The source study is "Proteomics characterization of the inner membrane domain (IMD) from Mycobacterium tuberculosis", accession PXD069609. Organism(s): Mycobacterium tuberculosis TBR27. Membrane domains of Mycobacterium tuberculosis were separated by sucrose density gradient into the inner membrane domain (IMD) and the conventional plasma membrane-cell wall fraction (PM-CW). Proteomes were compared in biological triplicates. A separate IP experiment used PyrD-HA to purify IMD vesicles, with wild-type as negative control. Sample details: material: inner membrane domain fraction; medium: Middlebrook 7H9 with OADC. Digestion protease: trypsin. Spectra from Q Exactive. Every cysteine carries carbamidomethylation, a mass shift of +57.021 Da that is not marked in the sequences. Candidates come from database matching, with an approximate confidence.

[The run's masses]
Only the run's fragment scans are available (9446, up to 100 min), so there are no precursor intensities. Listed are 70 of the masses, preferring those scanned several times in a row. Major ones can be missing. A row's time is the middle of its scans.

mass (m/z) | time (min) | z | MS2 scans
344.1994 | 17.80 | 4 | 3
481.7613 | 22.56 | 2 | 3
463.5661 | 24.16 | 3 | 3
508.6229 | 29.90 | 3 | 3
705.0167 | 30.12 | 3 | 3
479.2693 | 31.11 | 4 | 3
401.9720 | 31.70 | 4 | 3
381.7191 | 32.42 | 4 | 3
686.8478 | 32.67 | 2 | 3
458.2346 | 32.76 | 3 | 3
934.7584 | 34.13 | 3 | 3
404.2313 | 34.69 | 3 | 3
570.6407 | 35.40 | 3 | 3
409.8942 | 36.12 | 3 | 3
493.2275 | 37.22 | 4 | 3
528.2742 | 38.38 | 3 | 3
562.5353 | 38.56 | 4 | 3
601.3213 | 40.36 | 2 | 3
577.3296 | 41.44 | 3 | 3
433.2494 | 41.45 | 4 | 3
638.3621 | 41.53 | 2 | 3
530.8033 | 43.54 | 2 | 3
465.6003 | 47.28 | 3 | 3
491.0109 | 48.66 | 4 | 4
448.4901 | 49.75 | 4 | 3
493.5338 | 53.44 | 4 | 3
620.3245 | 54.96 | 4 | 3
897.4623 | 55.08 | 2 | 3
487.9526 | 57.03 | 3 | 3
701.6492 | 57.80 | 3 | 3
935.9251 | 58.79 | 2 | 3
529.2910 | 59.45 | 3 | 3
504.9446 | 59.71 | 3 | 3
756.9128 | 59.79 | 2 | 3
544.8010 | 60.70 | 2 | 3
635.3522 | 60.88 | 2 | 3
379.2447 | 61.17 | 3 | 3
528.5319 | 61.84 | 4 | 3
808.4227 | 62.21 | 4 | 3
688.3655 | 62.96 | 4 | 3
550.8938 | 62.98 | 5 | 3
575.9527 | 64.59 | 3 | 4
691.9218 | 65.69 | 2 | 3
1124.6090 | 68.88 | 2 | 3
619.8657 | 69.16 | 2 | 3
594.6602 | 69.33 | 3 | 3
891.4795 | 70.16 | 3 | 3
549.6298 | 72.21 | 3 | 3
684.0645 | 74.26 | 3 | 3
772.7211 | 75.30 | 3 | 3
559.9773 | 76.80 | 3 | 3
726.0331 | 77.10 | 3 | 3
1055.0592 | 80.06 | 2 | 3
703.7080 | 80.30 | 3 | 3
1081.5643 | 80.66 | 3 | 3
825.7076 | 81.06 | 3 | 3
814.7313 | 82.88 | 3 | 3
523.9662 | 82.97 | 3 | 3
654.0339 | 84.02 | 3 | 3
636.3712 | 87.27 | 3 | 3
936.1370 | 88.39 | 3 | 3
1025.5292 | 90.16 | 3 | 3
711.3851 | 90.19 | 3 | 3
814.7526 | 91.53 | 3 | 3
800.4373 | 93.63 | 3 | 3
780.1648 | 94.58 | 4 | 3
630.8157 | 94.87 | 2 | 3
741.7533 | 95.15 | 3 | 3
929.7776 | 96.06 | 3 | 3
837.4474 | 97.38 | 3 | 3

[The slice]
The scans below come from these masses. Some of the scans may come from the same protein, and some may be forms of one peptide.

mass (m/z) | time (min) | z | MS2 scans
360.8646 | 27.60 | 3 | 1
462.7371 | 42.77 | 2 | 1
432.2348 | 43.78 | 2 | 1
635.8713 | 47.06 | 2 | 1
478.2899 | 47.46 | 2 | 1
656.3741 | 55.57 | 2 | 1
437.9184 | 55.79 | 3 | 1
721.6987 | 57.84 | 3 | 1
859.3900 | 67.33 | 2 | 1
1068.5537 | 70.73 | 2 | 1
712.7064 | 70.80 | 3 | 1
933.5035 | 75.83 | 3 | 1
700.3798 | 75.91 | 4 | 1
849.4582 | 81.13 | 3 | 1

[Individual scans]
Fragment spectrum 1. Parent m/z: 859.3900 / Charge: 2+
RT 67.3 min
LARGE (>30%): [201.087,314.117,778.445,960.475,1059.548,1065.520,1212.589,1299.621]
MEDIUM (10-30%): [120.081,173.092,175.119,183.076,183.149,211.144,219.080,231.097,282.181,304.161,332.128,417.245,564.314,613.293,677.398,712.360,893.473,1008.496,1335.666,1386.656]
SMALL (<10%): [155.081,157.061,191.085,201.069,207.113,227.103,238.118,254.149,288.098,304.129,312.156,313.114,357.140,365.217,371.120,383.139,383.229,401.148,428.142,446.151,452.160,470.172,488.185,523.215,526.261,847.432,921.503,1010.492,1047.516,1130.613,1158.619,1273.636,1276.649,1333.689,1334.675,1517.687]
Fragment assignments:
175.119 → y1 +R
304.161 → y2 +E
417.245 → y3 +L
564.314 → y4 +F
677.398 → y5 +L
778.445 → y6 +T
893.473 → y7 +D
1008.496 → y8 +D
1065.520 → y9 +G
1212.589 → y10 +F
1299.621 → y11 +S
1386.656 → y12 +S
1517.687 → y13 +M
201.087 → b2 +EA
332.128 → b3 +M
1047.516 → y9-H2O
183.076 → b2-H2O
314.117 → b3-H2O
401.148 → b4-H2O
488.185 → b5-H2O
173.092 → a2
304.129 → a3
191.085 → int. MS-CO
201.069 → int. MS-H2O
219.080 → int. MS
120.081 → imm(F)
Top hit: EAMSSFGDDTLFLER - confident
Likely interfering peptide: IGDGTDVVTFVSSYTR, charge 2, m/z 858.92; its peaks: y4 526.261, y5 613.293, y6 712.360, y8 960.475, y9 1059.548, y10 1158.619, y11 1273.636

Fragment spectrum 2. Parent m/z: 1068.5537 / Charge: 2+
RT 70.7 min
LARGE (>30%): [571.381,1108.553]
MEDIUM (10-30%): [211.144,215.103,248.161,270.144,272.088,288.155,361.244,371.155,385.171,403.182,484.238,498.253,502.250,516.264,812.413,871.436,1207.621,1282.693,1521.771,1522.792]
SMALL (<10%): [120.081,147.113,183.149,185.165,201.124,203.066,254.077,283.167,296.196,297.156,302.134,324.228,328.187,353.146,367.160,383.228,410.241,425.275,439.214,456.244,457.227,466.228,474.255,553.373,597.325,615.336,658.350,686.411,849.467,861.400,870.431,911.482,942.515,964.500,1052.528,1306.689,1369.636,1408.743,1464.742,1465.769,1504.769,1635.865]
Fragment assignments:
147.113 → y1 +K
248.161 → y2 +T
361.244 → y3 +L
571.381 → y5 +PL
686.411 → y6 +D
849.467 → y7 +Y
964.500 → y8 +D
1108.553 → y10 +GS
1207.621 → y11 +V
1306.689 → y12 +V
1464.742 → y14 +GT
1521.771 → y15 +G
215.103 → b2 +VD
302.134 → b3 +S
502.250 → b5 +SL
615.336 → b6 +L
553.373 → y5-H2O
371.155 → b4-H2O
484.238 → b5-H2O
597.325 → b6-H2O
812.413 → b9-H2O
911.482 → b10-H2O
474.255 → a5
183.149 → int. PL-CO
201.124 → int. SL
203.066 → int. DS
211.144 → int. PL
270.144 → int. SSL-H2O
288.155 → int. SSL
324.228 → int. PLL
403.182 → int. DSSL
425.275 → int. PLLT
1465.769 → y14 isotope
1522.792 → y15 isotope
Top hit: VDSSLLGGTVVGSDYDPLLTK - confident

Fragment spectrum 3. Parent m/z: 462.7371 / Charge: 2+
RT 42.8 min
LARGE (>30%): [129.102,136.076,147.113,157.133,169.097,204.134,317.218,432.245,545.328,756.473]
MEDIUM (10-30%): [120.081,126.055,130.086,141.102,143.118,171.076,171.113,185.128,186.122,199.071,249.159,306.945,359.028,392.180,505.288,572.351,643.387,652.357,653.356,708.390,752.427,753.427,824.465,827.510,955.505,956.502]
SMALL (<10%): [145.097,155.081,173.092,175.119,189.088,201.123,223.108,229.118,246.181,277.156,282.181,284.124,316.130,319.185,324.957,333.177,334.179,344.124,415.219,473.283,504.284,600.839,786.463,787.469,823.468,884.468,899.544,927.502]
Fragment assignments:
147.113 → y1 +K
204.134 → y2 +G
317.218 → y3 +I
432.245 → y4 +D
545.328 → y5 +L
708.390 → y6 +Y
129.102 → y1-H2O
130.086 → y1-NH3
186.122 → y2-H2O
415.219 → y4-NH3
199.071 → b2-H2O
189.088 → a2
392.180 → int. YLD
136.076 → imm(Y)
Top hit: ESYLDIGK - confident

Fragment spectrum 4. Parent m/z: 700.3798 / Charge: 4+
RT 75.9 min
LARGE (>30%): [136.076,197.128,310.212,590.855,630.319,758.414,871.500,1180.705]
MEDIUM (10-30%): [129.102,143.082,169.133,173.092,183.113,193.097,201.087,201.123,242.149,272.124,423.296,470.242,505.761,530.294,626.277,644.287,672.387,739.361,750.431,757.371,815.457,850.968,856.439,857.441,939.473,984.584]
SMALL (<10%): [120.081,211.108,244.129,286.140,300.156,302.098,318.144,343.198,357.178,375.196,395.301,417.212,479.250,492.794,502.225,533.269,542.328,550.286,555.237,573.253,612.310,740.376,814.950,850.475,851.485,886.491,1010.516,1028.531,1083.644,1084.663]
Fragment assignments:
375.196 → y5
533.269 → y7 +SA
630.319 → y8 +P
758.414 → y9 +K
871.500 → y10 +I
984.584 → y11 +L
492.794 → y11++
1083.644 → y12 +V
542.328 → y12++
1180.705 → y13 +P
590.855 → y13++
672.387 → y14++ +Y
750.431 → y16++ +VG
814.950 → y17++ +E
850.475 → y18++ +A
242.149 → b3 +AGL
343.198 → b4 +T
573.253 → b6 +DD
644.287 → b7 +A
757.371 → b8 +L
856.439 → b9 +V
1028.531 → b11 +TA
129.102 → y1-H2O
244.129 → y3-NH3
612.310 → y8-H2O
555.237 → b6-H2O
626.277 → b7-H2O
739.361 → b8-H2O
939.473 → b10-H2O
1010.516 → b11-H2O
143.082 → int. AA
169.133 → int. PV-CO
173.092 → int. TA
183.113 → int. VT-H2O
197.128 → int. PV
201.087 → int. AE
201.123 → int. VT
272.124 → int. AAE
286.140 → int. EVG
300.156 → int. DAL
302.098 → int. DDA
310.212 → int. PVL
318.144 → int. GYP
357.178 → int. AEVG
417.212 → int. VGYP
423.296 → int. PVLI
136.076 → imm(Y)
740.376 → b8-H2O isotope
815.457 → y17++ isotope
850.968 → y18++ isotope
857.441 → b9 isotope
1084.663 → y12 isotope
Top hit: AGLTDDALVTAAAEVGYPVLIKPSAGGGGK - confident

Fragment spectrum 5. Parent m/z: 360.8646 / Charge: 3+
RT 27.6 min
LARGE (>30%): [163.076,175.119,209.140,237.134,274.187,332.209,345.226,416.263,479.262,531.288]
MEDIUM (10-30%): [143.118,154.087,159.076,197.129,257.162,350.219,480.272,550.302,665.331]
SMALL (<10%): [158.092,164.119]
Fragment assignments:
175.119 → y1 +R
274.187 → y2 +V
345.226 → y3 +A
416.263 → y4 +A
531.288 → y5 +D
237.134 → b2 +HV
350.219 → b3 +L
479.262 → b4 +E
550.302 → b5 +A
665.331 → b6 +D
158.092 → y1-NH3
257.162 → y2-NH3
332.209 → b3-H2O
209.140 → a2
480.272 → b4 isotope
Top hit: HVLEADAAVR - confident

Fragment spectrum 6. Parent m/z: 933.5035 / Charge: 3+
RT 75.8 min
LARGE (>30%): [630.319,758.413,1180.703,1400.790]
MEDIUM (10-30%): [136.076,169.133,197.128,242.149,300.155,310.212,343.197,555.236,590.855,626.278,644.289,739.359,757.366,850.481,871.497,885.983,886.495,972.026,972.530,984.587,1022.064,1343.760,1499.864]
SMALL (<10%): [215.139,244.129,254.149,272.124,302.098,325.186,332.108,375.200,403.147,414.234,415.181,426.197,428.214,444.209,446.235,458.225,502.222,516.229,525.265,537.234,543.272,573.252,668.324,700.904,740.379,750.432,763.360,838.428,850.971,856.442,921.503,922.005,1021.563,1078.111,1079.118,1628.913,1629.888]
The same neutral mass as scan 4, at another charge and at about the same time. Shared peaks include scan 4's y8, y9, y10, y11, y13, y13++, y16++ and y18++.
Fragment assignments:
375.200 → y5
446.235 → y6 +A
630.319 → y8 +PS
758.413 → y9 +K
871.497 → y10 +I
984.587 → y11 +L
1180.703 → y13 +PV
590.855 → y13++
1343.760 → y14 +Y
1400.790 → y15 +G
700.904 → y15++
1499.864 → y16 +V
750.432 → y16++
1628.913 → y17 +E
850.481 → y18++ +A
885.983 → y19++ +A
921.503 → y20++ +A
972.026 → y21++ +T
1021.563 → y22++ +V
1078.111 → y23++ +L
242.149 → b3 +AGL
343.197 → b4 +T
458.225 → b5 +D
573.252 → b6 +D
644.289 → b7 +A
757.366 → b8 +L
856.442 → b9 +V
244.129 → y3-NH3
325.186 → b4-H2O
555.236 → b6-H2O
626.278 → b7-H2O
739.359 → b8-H2O
838.428 → b9-H2O
169.133 → int. PV-CO
197.128 → int. PV
215.139 → int. LT
272.124 → int. AAE
300.155 → int. DAL
302.098 → int. DDA
310.212 → int. PVL
332.108 → int. TDD
403.147 → int. TDDA
415.181 → int. DDAL
136.076 → imm(Y)
850.971 → y18++ isotope
886.495 → y19++ isotope
922.005 → y20++ isotope
972.530 → y21++ isotope
1022.064 → y22++ isotope
Top hit: AGLTDDALVTAAAEVGYPVLIKPSAGGGGK - confident

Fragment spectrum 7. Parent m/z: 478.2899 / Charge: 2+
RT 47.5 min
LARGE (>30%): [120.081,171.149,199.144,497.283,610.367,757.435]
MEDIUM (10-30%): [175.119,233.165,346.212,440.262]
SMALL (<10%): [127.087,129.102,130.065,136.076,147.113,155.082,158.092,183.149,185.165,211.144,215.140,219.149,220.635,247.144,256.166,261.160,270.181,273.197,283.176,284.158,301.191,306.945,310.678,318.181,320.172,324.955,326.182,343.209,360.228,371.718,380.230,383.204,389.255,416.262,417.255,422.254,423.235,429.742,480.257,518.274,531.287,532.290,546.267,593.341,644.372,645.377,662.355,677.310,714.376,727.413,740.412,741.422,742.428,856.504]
Fragment assignments:
175.119 → y1 +R
343.209 → y3 +PA
440.262 → y4 +P
220.635 → y4++
497.283 → y5 +G
610.367 → y6 +L
757.435 → y7 +F
856.504 → y8 +V
199.144 → b2 +VV
346.212 → b3 +F
158.092 → y1-NH3
326.182 → y3-NH3
422.254 → y4-H2O
423.235 → y4-NH3
480.257 → y5-NH3
593.341 → y6-NH3
740.412 → y7-NH3
171.149 → a2
127.087 → int. GP-CO
155.082 → int. GP
219.149 → int. VF-CO
233.165 → int. FL-CO
247.144 → int. VF
261.160 → int. FL
318.181 → int. FLG
360.228 → int. VFL
417.255 → int. VFLG
120.081 → imm(F)
Top hit: VVFLGPPAR - confident

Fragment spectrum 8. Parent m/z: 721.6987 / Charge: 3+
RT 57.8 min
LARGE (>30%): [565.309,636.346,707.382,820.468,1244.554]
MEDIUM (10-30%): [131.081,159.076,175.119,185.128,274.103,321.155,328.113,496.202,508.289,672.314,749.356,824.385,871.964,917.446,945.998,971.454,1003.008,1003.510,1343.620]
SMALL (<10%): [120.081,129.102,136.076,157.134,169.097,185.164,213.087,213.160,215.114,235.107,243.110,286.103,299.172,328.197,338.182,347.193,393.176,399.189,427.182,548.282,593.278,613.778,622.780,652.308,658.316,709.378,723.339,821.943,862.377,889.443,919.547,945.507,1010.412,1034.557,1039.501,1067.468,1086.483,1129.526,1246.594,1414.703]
Fragment assignments:
175.119 → y1 +R
338.182 → y2 +Y
508.289 → y4 +GL
565.309 → y5 +G
636.346 → y6 +A
707.382 → y7 +A
820.468 → y8 +L
1034.557 → y10 +DV
871.964 → y17++
1003.008 → y19++ +DF
159.076 → b2 +SA
274.103 → b3 +D
749.356 → b7
917.446 → b9 +PA
1129.526 → b11 +PD
1244.554 → b12 +D
622.780 → b12++
1343.620 → b13 +V
672.314 → b13++
321.155 → y2-NH3
548.282 → y5-NH3
613.778 → b12-H2O++
131.081 → a2
889.443 → a9
157.134 → int. LA-CO
169.097 → int. PA
185.128 → int. LA
185.164 → int. VL-CO
213.087 → int. PD
213.160 → int. VL
299.172 → int. AGGL
328.113 → int. PDD
427.182 → int. PDDV
496.202 → int. PAPDD
120.081 → imm(F)
136.076 → imm(Y)
1003.510 → y19++ isotope
Top hit: SADFTARPAPDDVLAAGGLYR - confident

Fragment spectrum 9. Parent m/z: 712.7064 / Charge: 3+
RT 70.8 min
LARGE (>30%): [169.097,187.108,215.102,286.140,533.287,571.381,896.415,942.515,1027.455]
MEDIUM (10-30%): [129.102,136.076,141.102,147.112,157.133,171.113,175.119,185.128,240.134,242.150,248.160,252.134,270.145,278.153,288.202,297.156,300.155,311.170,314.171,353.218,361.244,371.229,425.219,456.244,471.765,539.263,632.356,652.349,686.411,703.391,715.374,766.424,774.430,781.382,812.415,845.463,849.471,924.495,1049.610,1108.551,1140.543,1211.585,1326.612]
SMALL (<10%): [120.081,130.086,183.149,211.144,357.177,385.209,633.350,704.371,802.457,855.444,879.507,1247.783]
Same neutral mass as scan 2, in a different charge state and at about the same time. The peaks in common include that scan's b2, y1, y2, y3, y5, y6, y7 and y10.
Fragment assignments:
147.112 → y1 +K
248.160 → y2 +T
361.244 → y3 +L
571.381 → y5 +PL
686.411 → y6 +D
849.471 → y7 +Y
1108.551 → y10 +GSD
704.371 → y13++ +TVV
215.102 → b2 +VD
129.102 → y1-H2O
130.086 → y1-NH3
812.415 → b9-H2O
187.108 → a2
371.229 → int. SLLG
136.076 → imm(Y)
Top hit: VDSSLLGGTVVGSDYDPLLTK - probable

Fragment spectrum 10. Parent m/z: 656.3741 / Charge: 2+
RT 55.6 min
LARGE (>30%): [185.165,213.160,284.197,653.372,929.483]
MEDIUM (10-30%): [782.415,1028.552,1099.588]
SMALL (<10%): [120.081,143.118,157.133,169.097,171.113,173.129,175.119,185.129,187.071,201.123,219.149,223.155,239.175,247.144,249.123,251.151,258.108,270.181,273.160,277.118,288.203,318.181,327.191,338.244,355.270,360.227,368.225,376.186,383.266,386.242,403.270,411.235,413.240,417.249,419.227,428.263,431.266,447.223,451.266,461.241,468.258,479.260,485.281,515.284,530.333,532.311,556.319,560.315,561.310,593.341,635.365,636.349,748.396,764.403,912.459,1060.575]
Fragment assignments:
175.119 → y1 +R
428.263 → y4 +PGV
485.281 → y5 +G
556.319 → y6 +A
653.372 → y7 +P
327.191 → y7++
782.415 → y8 +E
929.483 → y9 +F
1028.552 → y10 +V
1099.588 → y11 +A
213.160 → b2 +VL
284.197 → b3 +A
383.266 → b4 +V
530.333 → b5 +F
411.235 → y4-NH3
468.258 → y5-NH3
636.349 → y7-NH3
764.403 → y8-H2O
912.459 → y9-NH3
185.165 → a2
355.270 → a4
143.118 → int. AV-CO
157.133 → int. LA-CO
169.097 → int. PA
171.113 → int. AV
185.129 → int. LA
219.149 → int. VF-CO
247.144 → int. VF
249.123 → int. FE-CO
277.118 → int. FE
318.181 → int. AVF
376.186 → int. VFE
431.266 → int. LAVF
447.223 → int. AVFE
479.260 → int. PAGPGV
120.081 → imm(F)
Top hit: VLAVFEPAGPGVR - confident

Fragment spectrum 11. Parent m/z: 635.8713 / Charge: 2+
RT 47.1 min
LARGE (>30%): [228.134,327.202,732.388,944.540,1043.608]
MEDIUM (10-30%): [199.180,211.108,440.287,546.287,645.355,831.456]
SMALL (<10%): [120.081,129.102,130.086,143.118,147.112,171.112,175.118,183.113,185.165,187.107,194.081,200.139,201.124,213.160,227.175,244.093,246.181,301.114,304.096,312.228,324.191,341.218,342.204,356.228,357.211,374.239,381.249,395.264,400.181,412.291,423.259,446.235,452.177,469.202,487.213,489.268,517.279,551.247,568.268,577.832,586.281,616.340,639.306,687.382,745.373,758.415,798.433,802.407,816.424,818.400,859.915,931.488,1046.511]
Fragment assignments:
147.112 → y1 +K
246.181 → y2 +V
374.239 → y3 +Q
489.268 → y4 +D
546.287 → y5 +G
645.355 → y6 +V
732.388 → y7 +S
831.456 → y8 +V
944.540 → y9 +L
1043.608 → y10 +V
228.134 → b2 +VQ
327.202 → b3 +V
440.287 → b4 +L
129.102 → y1-H2O
130.086 → y1-NH3
356.228 → y3-H2O
357.211 → y3-NH3
211.108 → b2-NH3
423.259 → b4-NH3
200.139 → a2
412.291 → a4
185.165 → int. VL-CO
187.107 → int. VS
213.160 → int. VL
244.093 → int. DQ
301.114 → int. GDQ
312.228 → int. VLV
341.218 → int. QVL
400.181 → int. VGDQ
Top hit: VQVLVSVGDQVK - confident
Likely interfering peptide: LIDISNNLGDAK, charge 2, m/z 636.84; its peaks: b2 227.175, b3 342.204, y8 818.400, y9 931.488, y10 1046.511

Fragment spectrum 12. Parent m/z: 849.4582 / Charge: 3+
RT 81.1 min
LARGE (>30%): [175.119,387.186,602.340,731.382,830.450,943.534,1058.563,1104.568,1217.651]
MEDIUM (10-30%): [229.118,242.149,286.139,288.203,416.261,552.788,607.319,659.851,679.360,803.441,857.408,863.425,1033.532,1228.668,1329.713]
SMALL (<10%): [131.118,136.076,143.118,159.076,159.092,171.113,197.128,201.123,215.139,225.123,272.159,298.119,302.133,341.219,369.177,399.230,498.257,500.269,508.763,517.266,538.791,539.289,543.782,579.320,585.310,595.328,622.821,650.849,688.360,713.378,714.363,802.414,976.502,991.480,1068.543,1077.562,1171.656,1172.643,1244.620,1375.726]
Fragment assignments:
175.119 → y1 +R
288.203 → y2 +L
416.261 → y3 +Q
602.340 → y4 +W
731.382 → y5 +E
830.450 → y6 +V
943.534 → y7 +L
1058.563 → y8 +D
1171.656 → y9 +L
1228.668 → y10 +G
1329.713 → y11 +T
242.149 → b2 +LQ
341.219 → b3 +V
607.319 → b5 +EH
803.441 → b7 +PV
1033.532 → b9 +TE
517.266 → b9++
1104.568 → b10 +A
552.788 → b10++
1217.651 → b11 +I
659.851 → b12++ +T
1375.726 → b13 +G
688.360 → b13++
802.414 → b15++ +LD
399.230 → y3-NH3
585.310 → y4-NH3
713.378 → y5-H2O
714.363 → y5-NH3
225.123 → b2-NH3
543.782 → b10-H2O++
650.849 → b12-H2O++
679.360 → b13-H2O++
579.320 → a5
143.118 → int. GL-CO
159.076 → int. TG
171.113 → int. GL
197.128 → int. PV
201.123 → int. VT
215.139 → int. IT
229.118 → int. VE
272.159 → int. ITG
286.139 → int. GLD
302.133 → int. TEA
387.186 → int. TGLD
498.257 → int. PVTEA
159.092 → imm(W)
1172.643 → y9 isotope
Top hit: LQVEHPVTEAITGLDLVEWQLR - confident

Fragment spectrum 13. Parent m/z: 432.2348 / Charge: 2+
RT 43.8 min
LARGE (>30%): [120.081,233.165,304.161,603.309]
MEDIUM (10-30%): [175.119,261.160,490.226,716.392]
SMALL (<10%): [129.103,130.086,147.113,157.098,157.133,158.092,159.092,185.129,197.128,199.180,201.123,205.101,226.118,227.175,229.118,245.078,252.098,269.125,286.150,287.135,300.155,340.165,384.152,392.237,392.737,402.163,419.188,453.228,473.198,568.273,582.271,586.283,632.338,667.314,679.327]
Fragment assignments:
175.119 → y1 +R
304.161 → y2 +E
419.188 → y3 +D
490.226 → y4 +A
603.309 → y5 +L
716.392 → y6 +L
261.160 → b2 +FL
158.092 → y1-NH3
286.150 → y2-H2O
287.135 → y2-NH3
402.163 → y3-NH3
473.198 → y4-NH3
586.283 → y5-NH3
233.165 → a2
157.133 → int. LA-CO
185.129 → int. LA
199.180 → int. LL-CO
227.175 → int. LL
245.078 → int. DE
300.155 → int. LAD
120.081 → imm(F)
Top hit: FLLADER - confident

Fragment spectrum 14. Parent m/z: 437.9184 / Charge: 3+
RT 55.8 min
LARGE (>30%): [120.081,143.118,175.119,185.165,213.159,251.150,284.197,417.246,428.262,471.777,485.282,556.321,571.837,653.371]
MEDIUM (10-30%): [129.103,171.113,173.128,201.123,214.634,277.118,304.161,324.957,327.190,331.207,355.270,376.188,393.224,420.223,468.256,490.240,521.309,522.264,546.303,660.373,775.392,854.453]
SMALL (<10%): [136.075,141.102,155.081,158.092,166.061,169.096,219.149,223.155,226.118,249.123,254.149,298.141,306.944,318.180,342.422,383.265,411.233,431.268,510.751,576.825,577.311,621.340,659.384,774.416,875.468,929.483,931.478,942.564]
Same neutral mass as scan 10, at another charge and at about the same time. The peaks in common include scan 10's b4, y1, y4, y5, y6, y7, y7++ and y9.
Fragment assignments:
175.119 → y1 +R
331.207 → y3 +GV
428.262 → y4 +P
214.634 → y4++
485.282 → y5 +G
556.321 → y6 +A
653.371 → y7 +P
327.190 → y7++
929.483 → y9 +FE
213.159 → b2 +VL
284.197 → b3 +A
383.265 → b4 +V
659.384 → b6 +FE
158.092 → y1-NH3
411.233 → y4-NH3
468.256 → y5-NH3
185.165 → a2
355.270 → a4
141.102 → int. PA-CO
143.118 → int. AV-CO
155.081 → int. GP
169.096 → int. PA
171.113 → int. AV
226.118 → int. PAG
249.123 → int. FE-CO
254.149 → int. PGV
277.118 → int. FE
298.141 → int. EPA
318.180 → int. AVF
376.188 → int. VFE
431.268 → int. LAVF
120.081 → imm(F)
Top hit: VLAVFEPAGPGVR - confident

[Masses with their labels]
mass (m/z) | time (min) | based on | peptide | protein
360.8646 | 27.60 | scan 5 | HVLEADAAVR | accA1
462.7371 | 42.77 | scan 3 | ESYLDIGK | accA1
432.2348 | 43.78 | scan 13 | FLLADER | accA1
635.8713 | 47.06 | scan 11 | VQVLVSVGDQVK | accA1
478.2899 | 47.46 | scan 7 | VVFLGPPAR | accA1
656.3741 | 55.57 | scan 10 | VLAVFEPAGPGVR | accA1
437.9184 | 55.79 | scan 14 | VLAVFEPAGPGVR | accA1
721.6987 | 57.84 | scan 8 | SADFTARPAPDDVLAAGGLYR | accA1
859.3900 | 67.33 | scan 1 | EAMSSFGDDTLFLER | accA1
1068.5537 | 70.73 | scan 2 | VDSSLLGGTVVGSDYDPLLTK | accA1
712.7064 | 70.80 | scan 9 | VDSSLLGGTVVGSDYDPLLTK | accA1
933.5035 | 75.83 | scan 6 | AGLTDDALVTAAAEVGYPVLIKPSAGGGGK | accA1
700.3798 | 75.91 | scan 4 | AGLTDDALVTAAAEVGYPVLIKPSAGGGGK | accA1
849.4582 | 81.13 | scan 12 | LQVEHPVTEAITGLDLVEWQLR | accA1

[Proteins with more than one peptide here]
- Scans 1, 2, 3, 4, 5, 6, 7, 8, 9, 10, 11, 12, 13 and 14: 11 peptides of Biotin-dependent 3-methylcrotonyl-coenzyme A carboxylase alpha1 subunit (accA1, P9WPQ3). These scans cover residues 41-50, 58-65, 100-108, 137-166, 187-201, 295-316, 357-390, 426-432, 447-467 and 633-644 of its 654 residues.